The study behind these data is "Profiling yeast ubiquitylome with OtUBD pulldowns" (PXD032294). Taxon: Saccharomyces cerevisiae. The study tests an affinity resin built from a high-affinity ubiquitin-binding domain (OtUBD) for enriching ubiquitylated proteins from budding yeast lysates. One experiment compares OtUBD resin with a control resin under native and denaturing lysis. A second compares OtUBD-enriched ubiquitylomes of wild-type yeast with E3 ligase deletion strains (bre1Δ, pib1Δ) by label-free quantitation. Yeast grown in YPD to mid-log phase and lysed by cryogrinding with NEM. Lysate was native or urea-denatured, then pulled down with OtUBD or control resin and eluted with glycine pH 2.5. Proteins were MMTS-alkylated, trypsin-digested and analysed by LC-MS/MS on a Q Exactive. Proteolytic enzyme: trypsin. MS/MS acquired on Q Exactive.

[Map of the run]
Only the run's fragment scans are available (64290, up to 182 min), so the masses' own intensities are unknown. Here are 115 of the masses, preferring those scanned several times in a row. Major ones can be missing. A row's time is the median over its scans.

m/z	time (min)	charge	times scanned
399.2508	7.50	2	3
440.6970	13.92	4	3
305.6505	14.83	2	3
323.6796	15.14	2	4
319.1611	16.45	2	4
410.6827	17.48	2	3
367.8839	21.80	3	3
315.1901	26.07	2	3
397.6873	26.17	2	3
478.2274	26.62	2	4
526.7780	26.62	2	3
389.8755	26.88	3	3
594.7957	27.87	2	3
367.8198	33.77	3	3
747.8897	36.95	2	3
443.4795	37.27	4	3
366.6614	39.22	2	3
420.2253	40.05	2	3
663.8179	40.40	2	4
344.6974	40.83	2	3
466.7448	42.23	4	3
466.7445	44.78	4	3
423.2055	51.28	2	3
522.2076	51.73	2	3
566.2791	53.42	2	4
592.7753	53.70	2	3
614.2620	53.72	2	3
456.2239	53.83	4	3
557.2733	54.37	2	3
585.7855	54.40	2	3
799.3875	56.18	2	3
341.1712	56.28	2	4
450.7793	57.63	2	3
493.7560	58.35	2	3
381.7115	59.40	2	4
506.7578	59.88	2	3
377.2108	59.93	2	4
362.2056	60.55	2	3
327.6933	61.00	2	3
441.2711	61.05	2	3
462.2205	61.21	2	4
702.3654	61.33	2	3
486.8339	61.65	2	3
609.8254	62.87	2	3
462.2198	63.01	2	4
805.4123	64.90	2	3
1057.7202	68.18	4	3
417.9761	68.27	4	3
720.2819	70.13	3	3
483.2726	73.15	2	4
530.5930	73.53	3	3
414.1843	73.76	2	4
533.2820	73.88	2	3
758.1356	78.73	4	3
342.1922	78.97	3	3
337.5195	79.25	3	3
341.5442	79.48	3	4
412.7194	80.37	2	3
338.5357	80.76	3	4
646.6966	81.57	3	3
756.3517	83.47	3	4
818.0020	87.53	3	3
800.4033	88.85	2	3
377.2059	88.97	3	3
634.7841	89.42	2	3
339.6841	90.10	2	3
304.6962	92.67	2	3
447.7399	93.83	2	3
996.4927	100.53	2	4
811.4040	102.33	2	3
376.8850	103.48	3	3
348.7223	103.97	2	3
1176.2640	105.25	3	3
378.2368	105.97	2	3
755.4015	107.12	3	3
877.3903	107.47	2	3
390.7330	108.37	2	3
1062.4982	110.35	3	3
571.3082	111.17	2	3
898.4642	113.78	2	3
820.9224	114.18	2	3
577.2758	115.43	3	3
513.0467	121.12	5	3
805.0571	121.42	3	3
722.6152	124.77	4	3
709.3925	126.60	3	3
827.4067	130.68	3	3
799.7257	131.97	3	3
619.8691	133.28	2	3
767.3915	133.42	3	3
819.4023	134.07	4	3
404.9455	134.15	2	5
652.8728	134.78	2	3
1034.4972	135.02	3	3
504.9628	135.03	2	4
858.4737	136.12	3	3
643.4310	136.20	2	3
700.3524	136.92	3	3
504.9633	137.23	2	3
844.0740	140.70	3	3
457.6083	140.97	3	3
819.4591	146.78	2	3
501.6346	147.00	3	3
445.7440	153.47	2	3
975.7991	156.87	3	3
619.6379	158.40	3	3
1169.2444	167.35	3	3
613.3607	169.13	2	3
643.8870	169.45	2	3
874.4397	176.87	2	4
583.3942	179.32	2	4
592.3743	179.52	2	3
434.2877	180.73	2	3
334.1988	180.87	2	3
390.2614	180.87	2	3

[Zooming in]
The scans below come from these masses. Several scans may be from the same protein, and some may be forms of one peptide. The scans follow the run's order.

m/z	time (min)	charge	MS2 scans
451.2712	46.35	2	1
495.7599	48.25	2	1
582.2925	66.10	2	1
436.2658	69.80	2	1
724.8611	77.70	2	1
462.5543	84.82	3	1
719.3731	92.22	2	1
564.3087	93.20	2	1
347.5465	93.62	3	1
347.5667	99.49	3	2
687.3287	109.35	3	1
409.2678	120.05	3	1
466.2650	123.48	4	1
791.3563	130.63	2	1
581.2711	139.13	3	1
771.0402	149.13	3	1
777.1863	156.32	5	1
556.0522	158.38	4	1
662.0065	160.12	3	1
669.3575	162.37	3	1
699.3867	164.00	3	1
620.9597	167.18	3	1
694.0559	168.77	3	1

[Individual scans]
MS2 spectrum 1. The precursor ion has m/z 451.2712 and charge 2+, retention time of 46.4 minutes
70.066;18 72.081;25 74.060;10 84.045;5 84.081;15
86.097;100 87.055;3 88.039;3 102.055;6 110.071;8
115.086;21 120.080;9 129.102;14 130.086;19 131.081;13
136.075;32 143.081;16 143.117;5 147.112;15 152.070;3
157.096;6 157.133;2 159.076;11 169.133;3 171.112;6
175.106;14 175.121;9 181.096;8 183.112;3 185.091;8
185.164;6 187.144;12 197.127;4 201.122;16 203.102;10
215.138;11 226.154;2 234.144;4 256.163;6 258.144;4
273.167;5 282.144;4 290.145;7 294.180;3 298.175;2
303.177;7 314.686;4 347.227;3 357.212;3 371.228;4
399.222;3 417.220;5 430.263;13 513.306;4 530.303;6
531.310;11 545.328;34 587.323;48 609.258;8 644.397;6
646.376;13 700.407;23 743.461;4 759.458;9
Suggested sequence: AALTPTTVK, probability 80%; or other, probability 20%
From: Saccharopine dehydrogenase [NAD(+), L-lysine-forming] (LYS1, P38998), if the peptide is right
What each peak is: 70.07 immonium P, 72.08 immonium V, 74.06 immonium T, 84.08 immonium K-NH3, 86.10 immonium L/I, 115.09 a2, 129.10 y1-H2O, 130.09 y1-NH3, 143.08 b2, 147.11 y1, 175.11 int TT-CO, 183.11 int TV-H2O, 185.09 int TT-H2O, 187.14 int LT-CO, 197.13 int LT-H2O, 201.12 int TV, 203.10 int TT, 215.14 int LT, 256.16 b3, 273.17 y5(2+), 314.69 y6-H2O(2+), 347.23 y3, 357.21 b4, 371.23 y7-H2O(2+), 399.22 int PTTV, 430.26 y4-H2O, 545.33 y5, 646.38 y6, 759.46 y7

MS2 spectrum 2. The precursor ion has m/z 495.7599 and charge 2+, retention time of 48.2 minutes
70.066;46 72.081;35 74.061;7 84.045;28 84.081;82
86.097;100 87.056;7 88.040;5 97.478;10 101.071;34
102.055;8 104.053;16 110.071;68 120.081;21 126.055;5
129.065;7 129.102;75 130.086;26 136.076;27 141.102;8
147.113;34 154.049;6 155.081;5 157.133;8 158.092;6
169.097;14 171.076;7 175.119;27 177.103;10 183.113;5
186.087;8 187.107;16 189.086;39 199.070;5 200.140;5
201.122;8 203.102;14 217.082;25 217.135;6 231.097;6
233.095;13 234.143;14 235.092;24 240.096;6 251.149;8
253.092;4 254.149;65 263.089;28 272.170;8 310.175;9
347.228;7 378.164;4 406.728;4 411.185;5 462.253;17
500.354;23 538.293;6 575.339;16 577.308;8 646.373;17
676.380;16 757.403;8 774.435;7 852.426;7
Suggested sequence: SEQALDISK, probability 99%
From: Signal recognition particle subunit SRP72 (SRP72, P38688)
What each peak is: 84.05 immonium E-H2O, 84.08 immonium K-NH3, 86.10 immonium L/I, 88.04 immonium D, 101.07 immonium Q, 102.06 immonium E, 129.10 y1-H2O, 130.09 y1-NH3, 147.11 y1, 189.09 a2, 199.07 b2-H2O, 217.08 b2, 234.14 y2, 347.23 y3, 462.25 y4, 575.34 y5, 646.37 y6, 757.40 y7-NH3, 774.44 y7

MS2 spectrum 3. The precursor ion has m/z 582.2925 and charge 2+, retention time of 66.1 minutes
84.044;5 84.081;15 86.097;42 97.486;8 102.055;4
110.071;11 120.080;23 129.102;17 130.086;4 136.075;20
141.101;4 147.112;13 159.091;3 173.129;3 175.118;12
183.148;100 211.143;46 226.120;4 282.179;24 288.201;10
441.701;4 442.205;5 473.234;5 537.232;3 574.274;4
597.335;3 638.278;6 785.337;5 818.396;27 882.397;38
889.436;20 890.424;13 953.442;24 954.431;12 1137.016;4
Suggested sequence: PIAPFTNM(+15.99)EK, probability 99%
From: Saccharopine dehydrogenase [NAD(+), L-lysine-forming] (LYS1, P38998)
What each peak is: 84.04 immonium E-H2O, 84.08 immonium K-NH3, 86.10 immonium L/I, 102.06 immonium E, 120.08 immonium F, 129.10 y1-H2O, 130.09 y1-NH3, 147.11 y1, 183.15 a2, 211.14 b2, 282.18 b3, 441.70 y7(2+), 473.23 y4-CH4SO, 537.23 y4, 638.28 y5, 785.34 y6, 818.40 y7-CH4SO, 882.40 y7, 889.44 y8-CH4SO, 953.44 y8

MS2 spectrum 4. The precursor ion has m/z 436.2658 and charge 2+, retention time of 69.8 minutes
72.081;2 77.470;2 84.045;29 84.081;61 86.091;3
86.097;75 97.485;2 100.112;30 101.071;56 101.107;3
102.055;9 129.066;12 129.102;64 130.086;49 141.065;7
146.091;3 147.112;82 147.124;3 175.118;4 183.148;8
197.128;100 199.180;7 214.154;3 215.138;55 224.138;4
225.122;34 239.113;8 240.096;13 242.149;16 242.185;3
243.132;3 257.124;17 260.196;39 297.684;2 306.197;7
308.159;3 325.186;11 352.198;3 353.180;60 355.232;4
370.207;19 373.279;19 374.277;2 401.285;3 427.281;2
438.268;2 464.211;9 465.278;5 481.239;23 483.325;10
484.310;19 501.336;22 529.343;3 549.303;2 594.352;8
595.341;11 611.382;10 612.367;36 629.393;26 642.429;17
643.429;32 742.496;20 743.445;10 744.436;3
Suggested sequence: ELQQLIK, probability 99%
From: Ubiquitin-conjugating enzyme E2 7 (UBC7, Q02159)
What each peak is: 84.05 immonium E-H2O, 84.08 immonium K-NH3, 86.10 immonium L/I, 101.07 immonium Q, 101.11 immonium K, 102.06 a1, 129.10 y1-H2O, 130.09 y1-NH3, 147.11 y1, 214.15 int LQ-CO, 215.14 a2, 225.12 b2-H2O, 242.15 int LQ, 242.19 y2-H2O, 243.13 b2, 257.12 int QQ, 260.20 y2, 353.18 b3-H2O, 355.23 int QLI, 370.21 int LQQ, 373.28 y3, 481.24 b4-H2O, 483.33 y4-H2O, 484.31 y4-NH3, 501.34 y4, 612.37 y5-NH3, 629.39 y5

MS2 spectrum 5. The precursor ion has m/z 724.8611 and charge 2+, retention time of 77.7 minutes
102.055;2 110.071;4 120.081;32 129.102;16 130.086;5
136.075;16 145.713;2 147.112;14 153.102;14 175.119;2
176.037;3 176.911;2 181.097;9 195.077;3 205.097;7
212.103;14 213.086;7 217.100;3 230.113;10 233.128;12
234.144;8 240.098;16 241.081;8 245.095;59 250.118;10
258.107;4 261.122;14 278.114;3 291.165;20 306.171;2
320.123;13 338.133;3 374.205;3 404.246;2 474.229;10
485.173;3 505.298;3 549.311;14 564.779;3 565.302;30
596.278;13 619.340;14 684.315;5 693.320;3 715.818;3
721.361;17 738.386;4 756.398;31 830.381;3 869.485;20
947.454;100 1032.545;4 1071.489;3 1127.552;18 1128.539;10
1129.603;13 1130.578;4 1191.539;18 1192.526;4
Suggested sequence: FGDPYLHNTIGSK, probability 99%
From: Golgi to ER traffic protein 4 (GET4, Q12125)
What each peak is: 110.07 immonium H, 120.08 immonium F, 129.10 y1-H2O, 130.09 y1-NH3, 136.08 immonium Y, 147.11 y1, 205.10 b2, 234.14 y2, 291.17 y3, 320.12 b3, 374.21 int PYL, 404.25 y4, 505.30 y5, 565.30 y10(2+), 619.34 y6, 693.32 b6, 738.39 y7-H2O, 756.40 y7, 830.38 b7, 869.49 y8, 1032.55 y9, 1129.60 y10

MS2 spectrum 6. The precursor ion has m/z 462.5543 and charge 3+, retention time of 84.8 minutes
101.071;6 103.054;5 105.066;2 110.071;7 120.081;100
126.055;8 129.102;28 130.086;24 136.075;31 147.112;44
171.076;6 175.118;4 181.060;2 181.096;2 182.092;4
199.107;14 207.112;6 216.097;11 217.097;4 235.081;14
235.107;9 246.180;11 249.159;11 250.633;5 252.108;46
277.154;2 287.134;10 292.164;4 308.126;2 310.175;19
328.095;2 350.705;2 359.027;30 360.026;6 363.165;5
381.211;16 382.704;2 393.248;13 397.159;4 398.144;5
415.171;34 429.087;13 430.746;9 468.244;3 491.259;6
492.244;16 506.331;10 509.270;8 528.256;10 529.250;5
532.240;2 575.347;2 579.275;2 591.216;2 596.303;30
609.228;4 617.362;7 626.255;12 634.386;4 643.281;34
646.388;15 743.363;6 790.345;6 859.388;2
Suggested sequence: NHYLDFSQAYK, probability 99%
From: Golgi to ER traffic protein 4 (GET4, Q12125)
What each peak is: 101.07 immonium Q, 110.07 immonium H, 120.08 immonium F, 129.10 y1-H2O, 130.09 y1-NH3, 136.08 immonium Y, 147.11 y1, 207.11 int FS-CO, 216.10 int SQ, 217.10 int FS-H2O, 235.08 b2-NH3, 235.11 int FS, 249.16 int YL-CO, 252.11 b2, 277.15 int YL, 287.13 int SQA, 292.16 y2-H2O, 310.18 y2, 363.17 int FSQ, 381.21 y3, 397.16 b3-H2O, 398.14 b3-NH3, 415.17 b3, 491.26 y4-H2O, 492.24 y4-NH3, 509.27 y4, 528.26 b4, 579.28 y5-NH3, 596.30 y5, 626.26 b5-NH3, 643.28 b5, 743.36 y6, 790.35 b6

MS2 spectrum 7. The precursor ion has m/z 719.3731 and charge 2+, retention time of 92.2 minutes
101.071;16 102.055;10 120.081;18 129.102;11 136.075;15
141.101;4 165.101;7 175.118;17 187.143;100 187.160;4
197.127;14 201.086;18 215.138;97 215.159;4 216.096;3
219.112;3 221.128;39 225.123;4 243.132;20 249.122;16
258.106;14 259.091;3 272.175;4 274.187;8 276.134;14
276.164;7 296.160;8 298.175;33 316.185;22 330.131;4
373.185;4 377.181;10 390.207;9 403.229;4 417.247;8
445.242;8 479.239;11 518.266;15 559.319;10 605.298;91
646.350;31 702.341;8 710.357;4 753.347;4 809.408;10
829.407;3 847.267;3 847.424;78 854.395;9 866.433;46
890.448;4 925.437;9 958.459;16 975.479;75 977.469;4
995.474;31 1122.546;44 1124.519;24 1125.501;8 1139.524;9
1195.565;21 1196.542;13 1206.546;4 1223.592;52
Suggested sequence: TLTFQEISQNTR, probability 99%
From: Kynurenine formamidase (BNA7, Q04066)
What each peak is: 101.07 immonium Q, 102.06 immonium E, 120.08 immonium F, 175.12 y1, 187.14 a2, 197.13 b2-H2O, 215.14 b2, 216.10 int SQ, 221.13 int TF-CO, 225.12 int EI-H2O, 243.13 int EI, 249.12 int TF, 258.11 int QE, 276.13 int FQ, 276.16 y2, 298.18 b3-H2O, 316.19 b3, 373.19 y3-NH3, 377.18 int TFQ, 390.21 y3, 445.24 b4-H2O, 479.24 y8-H2O(2+), 518.27 y4, 605.30 y5, 702.34 b6-H2O, 710.36 prec-H2O(2+), 829.41 y7-H2O, 847.42 y7, 958.46 y8-NH3, 975.48 y8, 1122.55 y9, 1223.59 y10

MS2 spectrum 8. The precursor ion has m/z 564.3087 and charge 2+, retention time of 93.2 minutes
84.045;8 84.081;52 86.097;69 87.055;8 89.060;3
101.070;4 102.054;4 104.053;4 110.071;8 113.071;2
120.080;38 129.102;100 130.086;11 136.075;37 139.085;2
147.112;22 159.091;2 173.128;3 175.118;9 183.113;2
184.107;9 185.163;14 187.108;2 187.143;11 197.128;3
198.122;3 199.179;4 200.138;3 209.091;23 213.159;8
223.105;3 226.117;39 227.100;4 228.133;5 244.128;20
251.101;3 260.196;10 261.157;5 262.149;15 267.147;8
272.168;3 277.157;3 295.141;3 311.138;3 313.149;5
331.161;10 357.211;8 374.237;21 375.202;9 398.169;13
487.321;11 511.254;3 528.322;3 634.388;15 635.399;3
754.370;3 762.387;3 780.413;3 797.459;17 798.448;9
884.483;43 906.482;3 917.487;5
Suggested sequence: DKSYFLNLK, probability 99%
From: Golgi to ER traffic protein 4 (GET4, Q12125)
What each peak is: 84.08 immonium K-NH3, 86.10 immonium L/I, 87.06 immonium N, 120.08 immonium F, 129.10 y1-H2O, 130.09 y1-NH3, 136.08 immonium Y, 147.11 y1, 200.14 int LN-CO, 223.11 int SY-CO, 226.12 b2-H2O, 227.10 b2-NH3, 228.13 int LN, 244.13 b2, 251.10 int SY, 260.20 y2, 261.16 int FL, 311.14 int YF, 313.15 b3-H2O, 331.16 b3, 357.21 y3-NH3, 374.24 y3, 375.20 int FLN, 398.17 int SYF, 487.32 y4, 511.25 int SYFL, 634.39 y5, 754.37 b6, 884.48 y7

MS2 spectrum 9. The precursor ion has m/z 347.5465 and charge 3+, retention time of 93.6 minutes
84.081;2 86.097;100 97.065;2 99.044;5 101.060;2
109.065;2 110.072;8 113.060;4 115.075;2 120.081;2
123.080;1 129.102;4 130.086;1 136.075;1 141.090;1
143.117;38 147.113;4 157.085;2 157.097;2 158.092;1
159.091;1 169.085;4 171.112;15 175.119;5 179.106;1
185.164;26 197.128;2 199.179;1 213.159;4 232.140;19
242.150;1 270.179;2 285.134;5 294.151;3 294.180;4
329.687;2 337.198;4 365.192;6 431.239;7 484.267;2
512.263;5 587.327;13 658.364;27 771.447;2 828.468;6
Suggested sequence: IVGLAGVHFK, probability 99%
From: Serine/threonine protein kinase KIN1 (KIN1, P13185) (or a close relative)
What each peak is: 84.08 immonium K-NH3, 86.10 immonium L/I, 110.07 immonium H, 120.08 immonium F, 129.10 y1-H2O, 130.09 y1-NH3, 143.12 int GL-CO, 147.11 y1, 157.10 int VG, 171.11 int GL, 185.16 a2, 213.16 b2, 242.15 int GLA, 270.18 b3, 285.13 int HF, 294.18 y2, 329.69 y6(2+), 365.19 int AGVH, 431.24 y3, 587.33 y5, 658.36 y6, 771.45 y7, 828.47 y8

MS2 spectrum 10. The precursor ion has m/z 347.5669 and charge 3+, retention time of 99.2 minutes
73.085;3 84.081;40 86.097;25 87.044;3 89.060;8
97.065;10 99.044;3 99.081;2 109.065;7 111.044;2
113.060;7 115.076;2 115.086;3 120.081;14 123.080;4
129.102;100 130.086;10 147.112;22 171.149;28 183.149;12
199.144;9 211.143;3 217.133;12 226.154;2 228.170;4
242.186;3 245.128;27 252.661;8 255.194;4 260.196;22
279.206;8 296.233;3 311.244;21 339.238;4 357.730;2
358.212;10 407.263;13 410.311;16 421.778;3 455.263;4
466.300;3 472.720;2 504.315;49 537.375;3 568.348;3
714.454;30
Suggested sequence: VVKPLPFLK, probability 99%
From: Dolichyl-phosphate-mannose--protein mannosyltransferase 4 (PMT4, P46971)
What each peak is: 84.08 immonium K-NH3, 86.10 immonium L/I, 120.08 immonium F, 129.10 y1-H2O, 130.09 y1-NH3, 147.11 y1, 171.15 a2, 183.15 int PL-CO, 199.14 b2, 211.14 int PL, 217.13 int PF-CO, 226.15 int KP, 228.17 int VK, 242.19 y2-H2O, 245.13 int PF, 252.66 y4(2+), 260.20 y2, 339.24 int KPL, 357.73 y6(2+), 358.21 int LPF, 407.26 y3, 421.78 y7(2+), 455.26 int PLPF, 504.32 y4, 537.38 b5, 568.35 int PLPFL, 714.45 y6

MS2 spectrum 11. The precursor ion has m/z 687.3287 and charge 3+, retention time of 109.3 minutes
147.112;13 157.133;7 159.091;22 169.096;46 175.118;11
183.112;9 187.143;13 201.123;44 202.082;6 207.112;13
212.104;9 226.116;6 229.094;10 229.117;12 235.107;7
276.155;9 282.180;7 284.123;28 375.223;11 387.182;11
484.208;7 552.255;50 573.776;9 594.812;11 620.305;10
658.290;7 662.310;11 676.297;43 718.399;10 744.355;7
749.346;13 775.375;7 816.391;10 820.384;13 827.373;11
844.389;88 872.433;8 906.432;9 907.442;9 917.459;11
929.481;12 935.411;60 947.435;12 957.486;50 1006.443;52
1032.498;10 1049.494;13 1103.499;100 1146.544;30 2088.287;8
Suggested sequence: GGNKGDFPALPADAENMVEK, probability 99%
From: Serine/threonine protein kinase KIN1 (KIN1, P13185)
What each peak is: 147.11 y1, 169.10 int PA, 201.12 int VE-CO, 229.09 b3, 229.12 int VE, 276.16 y2, 282.18 int PAL, 284.12 int PAD, 375.22 y3, 387.18 b8(2+), 552.26 y10(2+), 620.31 y5, 658.29 b7-H2O, 676.30 b7, 749.35 y6, 820.38 y7, 827.37 b9-NH3, 844.39 b9, 907.44 y17-H2O(2+), 929.48 a10, 935.41 y8, 957.49 b10, 1006.44 y9, 1103.50 y10

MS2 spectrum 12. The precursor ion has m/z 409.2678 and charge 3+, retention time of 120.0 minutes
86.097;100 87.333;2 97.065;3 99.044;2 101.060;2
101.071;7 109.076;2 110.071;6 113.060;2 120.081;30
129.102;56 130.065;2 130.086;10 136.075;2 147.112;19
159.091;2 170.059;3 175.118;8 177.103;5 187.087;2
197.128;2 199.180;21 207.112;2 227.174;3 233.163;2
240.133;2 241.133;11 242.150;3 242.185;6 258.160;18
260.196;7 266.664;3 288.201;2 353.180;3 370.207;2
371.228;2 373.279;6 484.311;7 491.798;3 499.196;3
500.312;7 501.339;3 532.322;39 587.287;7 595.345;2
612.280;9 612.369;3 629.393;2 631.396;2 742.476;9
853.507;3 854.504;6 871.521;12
Relative to scan 4, this peptide measures about 354.26 Da heavier. Shared peaks include scan 4's y1, y2, y3, y4 and y5.
Suggested sequence: LLKELQQLIK, probability 99%
From: Ubiquitin-conjugating enzyme E2 7 (UBC7, Q02159)
What each peak is: 86.10 immonium L/I, 101.07 immonium Q, 129.10 y1-H2O, 130.09 y1-NH3, 147.11 y1, 199.18 a2, 227.17 b2, 242.15 int LQ, 242.19 y2-H2O, 260.20 y2, 370.21 int LQQ, 371.23 int LKE, 373.28 y3, 484.31 b4, 491.80 y8-NH3(2+), 500.31 y8(2+), 501.34 y4, 612.37 y5-NH3, 629.39 y5, 742.48 y6, 853.51 b7, 854.50 y7-NH3, 871.52 y7

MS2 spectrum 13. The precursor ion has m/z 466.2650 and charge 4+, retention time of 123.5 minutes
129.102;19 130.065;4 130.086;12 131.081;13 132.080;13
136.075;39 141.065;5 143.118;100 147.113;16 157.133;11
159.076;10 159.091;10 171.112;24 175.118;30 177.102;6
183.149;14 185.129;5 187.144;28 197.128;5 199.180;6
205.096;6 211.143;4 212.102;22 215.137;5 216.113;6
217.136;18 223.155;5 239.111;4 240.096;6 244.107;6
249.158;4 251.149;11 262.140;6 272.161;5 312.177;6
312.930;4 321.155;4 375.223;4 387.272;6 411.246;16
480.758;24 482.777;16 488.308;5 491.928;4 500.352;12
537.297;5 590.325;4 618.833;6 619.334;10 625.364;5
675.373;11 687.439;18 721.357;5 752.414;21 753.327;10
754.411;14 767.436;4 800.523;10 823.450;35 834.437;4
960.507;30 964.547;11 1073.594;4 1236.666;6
Suggested sequence: GIASALIYLHANNIVHR, probability 99%
From: Serine/threonine protein kinase KIN1 (KIN1, P13185)
What each peak is: 131.08 int AS-CO, 136.08 immonium Y, 141.07 int AS-H2O, 143.12 a2, 157.13 int IA-CO, 159.08 int AS, 171.11 b2, 175.12 y1, 185.13 int IA, 223.16 int LH-CO, 251.15 int LH, 272.16 int IAS, 312.18 y2, 411.25 y3, 480.76 y8(2+), 537.30 y9(2+), 618.83 y10(2+), 675.37 y11(2+), 752.41 y6, 767.44 y13(2+), 823.45 y7, 960.51 y8, 1073.59 y9, 1236.67 y10
Probable co-eluting peptide: FGWDTHGVPIEHIIDK/4 at m/z 466.74, with 147.11 y1, 205.10 b2, 262.14 y2, 375.22 y3, 488.31 y4, 625.36 y5, 754.41 y6, 964.55 y8

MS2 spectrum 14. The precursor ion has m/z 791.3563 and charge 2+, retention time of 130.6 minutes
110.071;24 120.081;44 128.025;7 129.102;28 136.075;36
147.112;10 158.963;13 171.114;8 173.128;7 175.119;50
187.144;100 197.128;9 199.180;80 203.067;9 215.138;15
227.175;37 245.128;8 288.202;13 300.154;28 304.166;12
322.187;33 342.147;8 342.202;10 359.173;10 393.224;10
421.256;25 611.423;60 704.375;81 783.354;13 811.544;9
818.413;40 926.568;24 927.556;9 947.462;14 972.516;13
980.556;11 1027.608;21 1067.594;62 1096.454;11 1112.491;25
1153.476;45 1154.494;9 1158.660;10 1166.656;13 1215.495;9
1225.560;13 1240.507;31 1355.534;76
Suggested sequence: LLDSGC(+45.99)ENPADVFR, probability 99%
From: Signal recognition particle subunit SRP72 (SRP72, P38688)
What each peak is: 120.08 immonium F, 175.12 y1, 199.18 a2, 203.07 int DS, 227.18 b2, 322.19 y2, 342.20 b3, 421.26 y3, 704.38 y6, 818.41 y7, 947.46 y8, 1096.45 y9, 1153.48 y10, 1240.51 y11, 1355.53 y12

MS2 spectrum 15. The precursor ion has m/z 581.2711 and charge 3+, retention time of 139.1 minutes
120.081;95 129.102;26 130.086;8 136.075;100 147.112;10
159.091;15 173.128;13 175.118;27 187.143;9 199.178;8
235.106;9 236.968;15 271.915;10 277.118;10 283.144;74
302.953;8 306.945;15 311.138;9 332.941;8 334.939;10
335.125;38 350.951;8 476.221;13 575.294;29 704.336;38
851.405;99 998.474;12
Suggested sequence: no confident match

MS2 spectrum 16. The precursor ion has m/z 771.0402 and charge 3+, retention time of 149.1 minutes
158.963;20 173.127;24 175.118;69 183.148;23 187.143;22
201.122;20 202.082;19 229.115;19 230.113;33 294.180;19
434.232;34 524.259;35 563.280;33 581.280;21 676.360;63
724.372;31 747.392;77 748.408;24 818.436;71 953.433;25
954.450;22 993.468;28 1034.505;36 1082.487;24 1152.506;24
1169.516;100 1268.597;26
Suggested sequence: DKGTTGPWSLVSENDSIWYR, probability 90%
From: 25S rRNA (uridine(2843)-N(3))-methyltransferase (BMT6, Q12291)
What each peak is: 173.13 int SL-CO, 175.12 y1, 201.12 int SL, 524.26 y3, 563.28 b11-NH3(2+), 724.37 y5, 953.43 y7, 1082.49 y8, 1152.51 y9-NH3, 1169.52 y9, 1268.60 y10

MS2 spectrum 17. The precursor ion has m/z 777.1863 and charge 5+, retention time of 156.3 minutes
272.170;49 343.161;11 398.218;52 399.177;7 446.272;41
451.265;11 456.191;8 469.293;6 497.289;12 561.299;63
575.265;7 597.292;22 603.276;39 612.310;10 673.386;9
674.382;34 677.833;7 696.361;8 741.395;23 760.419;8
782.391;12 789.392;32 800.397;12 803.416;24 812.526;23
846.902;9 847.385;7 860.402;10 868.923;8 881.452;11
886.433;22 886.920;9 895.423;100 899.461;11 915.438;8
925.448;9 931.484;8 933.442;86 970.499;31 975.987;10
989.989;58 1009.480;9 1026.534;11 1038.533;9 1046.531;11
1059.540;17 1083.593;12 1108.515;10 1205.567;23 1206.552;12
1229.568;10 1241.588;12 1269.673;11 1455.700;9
Suggested sequence: LFHVDTSVALWTHNDELLPDWGFQQQEIN(+0.98)GNKK isolated at M+1, probability 90%
From: Dolichyl-phosphate-mannose--protein mannosyltransferase 4 (PMT4, P46971)
What each peak is: 398.22 b3, 446.27 y4, 456.19 int PDWG, 469.29 a4, 497.29 b4, 561.30 y5, 597.29 y15(3+), 612.31 b5, 674.38 y6, 696.36 y12(2+), 782.39 b7-H2O, 789.39 y13(2+), 800.40 b7, 803.42 y7, 846.90 y14(2+), 860.40 b15-NH3(2+), 868.92 b15(2+), 881.45 b8-H2O, 886.43 y15-H2O(2+), 886.92 y15-NH3(2+), 895.42 y15(2+), 899.46 b8, 931.48 y8, 933.44 b16(2+), 970.50 b9, 989.99 b17(2+), 1046.53 b18(2+), 1059.54 y9, 1083.59 b10, 1269.67 b11

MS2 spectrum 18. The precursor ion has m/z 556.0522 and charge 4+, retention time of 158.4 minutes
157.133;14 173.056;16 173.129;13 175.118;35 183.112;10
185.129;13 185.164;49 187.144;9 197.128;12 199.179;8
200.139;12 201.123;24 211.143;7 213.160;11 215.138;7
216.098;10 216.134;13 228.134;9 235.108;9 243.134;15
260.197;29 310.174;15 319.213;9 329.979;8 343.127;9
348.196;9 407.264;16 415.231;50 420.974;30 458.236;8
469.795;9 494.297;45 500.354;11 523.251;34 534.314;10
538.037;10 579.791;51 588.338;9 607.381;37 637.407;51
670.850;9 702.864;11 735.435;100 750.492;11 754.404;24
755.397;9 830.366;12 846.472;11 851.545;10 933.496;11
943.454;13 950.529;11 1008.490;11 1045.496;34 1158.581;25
Suggested sequence: SKSYEHAIELISQGALSFLK, probability 90%
From: Golgi to ER traffic protein 4 (GET4, Q12125)
What each peak is: 157.13 int AI-CO, 173.13 int IS-CO, 183.11 int IS-H2O, 185.13 int AI, 201.12 int IS, 215.14 int IE-CO, 216.10 int SQ, 216.13 b2, 235.11 int SF, 243.13 int IE, 260.20 y2, 407.26 y3, 494.30 y4, 523.25 b9(2+), 579.79 b10(2+), 607.38 y5, 670.85 b12-H2O(2+), 735.44 y7, 846.47 y8-NH3, 933.50 y9-NH3, 950.53 y9, 1045.50 b9, 1158.58 b10

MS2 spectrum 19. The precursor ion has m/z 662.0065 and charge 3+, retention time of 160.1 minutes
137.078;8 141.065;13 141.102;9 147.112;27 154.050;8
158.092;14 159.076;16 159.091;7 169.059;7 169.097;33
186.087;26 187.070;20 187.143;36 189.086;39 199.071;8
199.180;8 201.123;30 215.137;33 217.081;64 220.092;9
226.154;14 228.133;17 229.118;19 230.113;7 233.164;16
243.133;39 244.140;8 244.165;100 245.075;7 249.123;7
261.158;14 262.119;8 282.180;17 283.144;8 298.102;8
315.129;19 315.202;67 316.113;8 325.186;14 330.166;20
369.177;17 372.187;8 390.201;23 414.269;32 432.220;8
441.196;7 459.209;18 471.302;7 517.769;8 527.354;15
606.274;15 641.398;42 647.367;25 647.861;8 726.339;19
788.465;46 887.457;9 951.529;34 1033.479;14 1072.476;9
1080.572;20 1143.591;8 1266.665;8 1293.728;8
Suggested sequence: SELEFLGQEYFNIVAPK, probability 99%
From: Golgi to ER traffic protein 4 (GET4, Q12125)
What each peak is: 141.10 int AP-CO, 147.11 y1, 158.09 int GQ-CO, 169.10 int AP, 186.09 int GQ, 189.09 a2, 199.07 b2-H2O, 215.14 int EL-CO, 217.08 b2, 226.15 y2-H2O, 228.13 int NI, 233.16 int FL-CO, 243.13 int EL, 244.17 y2, 261.16 int FL, 262.12 int FN, 315.13 int GQE, 315.20 y3, 330.17 b3, 390.20 int LEF, 414.27 y4, 441.20 b4-H2O, 459.21 b4, 527.35 y5, 606.27 b5, 641.40 y6, 788.47 y7, 951.53 y8, 1033.48 b9, 1080.57 y9

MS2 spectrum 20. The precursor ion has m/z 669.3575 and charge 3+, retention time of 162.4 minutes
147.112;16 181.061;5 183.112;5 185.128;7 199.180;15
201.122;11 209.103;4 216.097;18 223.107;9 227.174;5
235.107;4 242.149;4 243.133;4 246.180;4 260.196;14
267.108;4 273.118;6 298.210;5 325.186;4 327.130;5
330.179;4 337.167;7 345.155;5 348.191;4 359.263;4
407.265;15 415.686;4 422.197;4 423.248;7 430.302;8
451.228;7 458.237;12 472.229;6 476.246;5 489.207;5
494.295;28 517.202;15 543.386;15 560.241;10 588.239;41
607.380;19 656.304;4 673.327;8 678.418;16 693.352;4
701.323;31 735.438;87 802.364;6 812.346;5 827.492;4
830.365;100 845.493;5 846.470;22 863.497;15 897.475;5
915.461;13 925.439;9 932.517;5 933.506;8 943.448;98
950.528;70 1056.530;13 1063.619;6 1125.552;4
Relative to scan 18, this peptide measures about 215.13 Da lighter. Shared peaks include that scan's y2, y3, y4, y5, y7 and y9. Moved by the same mass, divided by the ion's charge: that scan's b9 to 830.37 (b7 here), b9(2+) to 415.69 (b7(2+) here), b10 to 943.45 (b8 here), b10(2+) to 472.23 (b8(2+) here).
Suggested sequence: SYEHAIELISQGALSFLK, probability 99%
From: Golgi to ER traffic protein 4 (GET4, Q12125)
What each peak is: 147.11 y1, 183.11 int IS-H2O, 185.13 int AI, 199.18 int LI-CO, 201.12 int IS, 209.10 int HA, 216.10 int SQ, 223.11 a2, 227.17 int LI, 235.11 int SF, 242.15 int GAL, 243.13 int IE, 260.20 y2, 267.11 int EH, 273.12 int SQG, 330.18 int LSF-H2O, 348.19 int LSF, 407.27 y3, 415.69 b7(2+), 423.25 y8-H2O(2+), 451.23 int EHAI, 472.23 b8(2+), 489.21 a4, 494.30 y4, 517.20 b4, 560.24 a5, 588.24 b5, 607.38 y5, 673.33 a6, 678.42 y6, 701.32 b6, 735.44 y7, 830.37 b7, 845.49 y8-H2O, 846.47 y8-NH3, 863.50 y8, 925.44 b8-H2O, 932.52 y9-H2O, 933.51 y9-NH3, 943.45 b8, 950.53 y9, 1056.53 b9, 1063.62 y10, 1125.55 b10-H2O

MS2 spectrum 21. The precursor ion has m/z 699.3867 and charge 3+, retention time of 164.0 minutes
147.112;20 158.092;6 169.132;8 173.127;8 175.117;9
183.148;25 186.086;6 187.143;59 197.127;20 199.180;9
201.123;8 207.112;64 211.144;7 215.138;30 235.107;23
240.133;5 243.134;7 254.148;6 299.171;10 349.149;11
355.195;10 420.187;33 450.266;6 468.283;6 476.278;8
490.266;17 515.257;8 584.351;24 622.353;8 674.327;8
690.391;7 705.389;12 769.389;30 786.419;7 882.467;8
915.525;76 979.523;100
Suggested sequence: SFNAILGTLTVPIM(+15.99)FNTLK, probability 90%
From: Dolichyl-phosphate-mannose--protein mannosyltransferase 4 (PMT4, P46971)
What each peak is: 147.11 y1, 158.09 int NA-CO, 169.13 int VP-CO, 173.13 int TV-CO, 183.15 int PI-CO, 186.09 int NA, 187.14 int TL-CO, 197.13 int VP, 201.12 int TV, 207.11 a2, 211.14 int PI, 215.14 int TL, 235.11 b2, 299.17 int NAI, 349.15 b3, 420.19 b4, 490.27 y8(2+), 515.26 b5-H2O, 622.35 y5, 705.39 y6-CH4SO, 769.39 y6, 882.47 y7, 915.53 y8-CH4SO, 979.52 y8

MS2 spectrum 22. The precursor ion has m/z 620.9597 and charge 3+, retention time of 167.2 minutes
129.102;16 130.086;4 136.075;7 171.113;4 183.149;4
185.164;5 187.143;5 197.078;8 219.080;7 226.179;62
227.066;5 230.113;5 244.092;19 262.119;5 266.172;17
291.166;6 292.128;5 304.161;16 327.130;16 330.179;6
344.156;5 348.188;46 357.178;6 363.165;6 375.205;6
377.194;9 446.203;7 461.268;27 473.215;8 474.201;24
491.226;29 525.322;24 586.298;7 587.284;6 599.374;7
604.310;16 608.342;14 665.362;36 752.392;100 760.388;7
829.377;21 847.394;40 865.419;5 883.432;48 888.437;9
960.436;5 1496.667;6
Suggested sequence: QTNFLQDMMSGFLGGSK, probability 99%
From: Golgi to ER traffic protein 4 (GET4, Q12125)
What each peak is: 129.10 y1-H2O, 130.09 y1-NH3, 171.11 int LG, 219.08 int MS, 230.11 b2, 244.09 int QD, 262.12 int NF, 291.17 y3, 292.13 int SGF, 327.13 b3-NH3, 330.18 y4-H2O, 344.16 b3, 348.19 y4, 357.18 int LQD, 363.17 int TNF, 375.21 int NFL, 461.27 y5, 473.22 b4-H2O, 474.20 b4-NH3, 491.23 b4, 586.30 b5-H2O, 587.28 b5-NH3, 604.31 b5, 608.34 y6, 665.36 y7, 752.39 y8, 829.38 b7-H2O, 847.39 b7, 865.42 y9-H2O, 883.43 y9, 1496.67 b13-NH3

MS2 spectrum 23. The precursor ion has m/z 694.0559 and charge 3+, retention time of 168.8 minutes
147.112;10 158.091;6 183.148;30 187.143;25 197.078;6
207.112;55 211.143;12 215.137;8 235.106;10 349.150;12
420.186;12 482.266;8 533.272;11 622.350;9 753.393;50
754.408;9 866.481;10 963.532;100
Compared with scan 21, the neutral mass is about 15.99 Da lighter. Shared peaks include scan 21's b2, b3, b4, y1 and y5. Moved by the same mass, divided by the ion's charge: scan 21's y6 to 753.39, y7 to 866.48, y8 to 963.53, y8(2+) to 482.27.
Suggested sequence: SFNAILGTLTVPIMFNTLK, probability 99%
From: Dolichyl-phosphate-mannose--protein mannosyltransferase 4 (PMT4, P46971)
What each peak is: 147.11 y1, 183.15 int PI-CO, 187.14 int TL-CO, 207.11 a2, 211.14 int PI, 215.14 int TL, 235.11 b2, 349.15 b3, 420.19 b4, 482.27 y8(2+), 533.27 b5, 622.35 y5, 753.39 y6, 866.48 y7, 963.53 y8

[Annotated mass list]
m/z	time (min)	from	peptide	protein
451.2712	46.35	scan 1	AALTPTTVK (uncertain)	LYS1, if the peptide is right
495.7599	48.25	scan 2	SEQALDISK	SRP72
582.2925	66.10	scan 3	PIAPFTNM(+15.99)EK	LYS1
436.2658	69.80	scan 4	ELQQLIK	UBC7
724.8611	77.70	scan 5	FGDPYLHNTIGSK	GET4
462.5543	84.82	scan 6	NHYLDFSQAYK	GET4
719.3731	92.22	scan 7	TLTFQEISQNTR	BNA7
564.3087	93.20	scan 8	DKSYFLNLK	GET4
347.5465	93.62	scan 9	IVGLAGVHFK	KIN1 (or a close relative)
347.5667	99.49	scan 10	VVKPLPFLK	PMT4
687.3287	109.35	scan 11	GGNKGDFPALPADAENMVEK	KIN1
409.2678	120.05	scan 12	LLKELQQLIK	UBC7
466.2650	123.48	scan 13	GIASALIYLHANNIVHR	KIN1
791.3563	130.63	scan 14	LLDSGC(+45.99)ENPADVFR	SRP72
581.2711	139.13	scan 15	unlabelled	-
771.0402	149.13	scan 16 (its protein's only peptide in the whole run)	DKGTTGPWSLVSENDSIWYR	BMT6 (rests on one peptide)
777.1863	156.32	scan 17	LFHVDTSVALWTHNDELLPDWGFQQQEIN(+0.98)GNKK isolated at M+1	PMT4
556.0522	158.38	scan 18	SKSYEHAIELISQGALSFLK	GET4
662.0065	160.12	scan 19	SELEFLGQEYFNIVAPK	GET4
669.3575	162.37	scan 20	SYEHAIELISQGALSFLK	GET4
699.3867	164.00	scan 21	SFNAILGTLTVPIM(+15.99)FNTLK	PMT4
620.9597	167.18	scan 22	QTNFLQDMMSGFLGGSK	GET4
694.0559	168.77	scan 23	SFNAILGTLTVPIMFNTLK	PMT4

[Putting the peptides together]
- Scans 2 and 14: 2 peptides of Signal recognition particle subunit SRP72 (SRP72, P38688). These scans cover residues 32-45 and 614-622 of its 640 residues.
- Scans 4 and 12: 2 peptides of Ubiquitin-conjugating enzyme E2 7 (UBC7, Q02159). These scans cover residues 9-18 of its 165 residues.
- Scans 5, 6, 8, 18, 19, 20 and 22: 7 peptides of Golgi to ER traffic protein 4 (GET4, Q12125). These scans cover residues 46-65, 131-143 and 259-312 of its 312 residues.
- Scans 9, 11 and 13: 3 peptides of Serine/threonine protein kinase KIN1 (KIN1, P13185). These scans cover residues 252-268, 705-724 and 1033-1042 of its 1064 residues. 1 of the peptides could also come from a close relative.
- Scans 10, 17, 21 and 23: 3 peptides of Dolichyl-phosphate-mannose--protein mannosyltransferase 4 (PMT4, P46971). These scans cover residues 143-161, 476-508 and 535-543 of its 762 residues.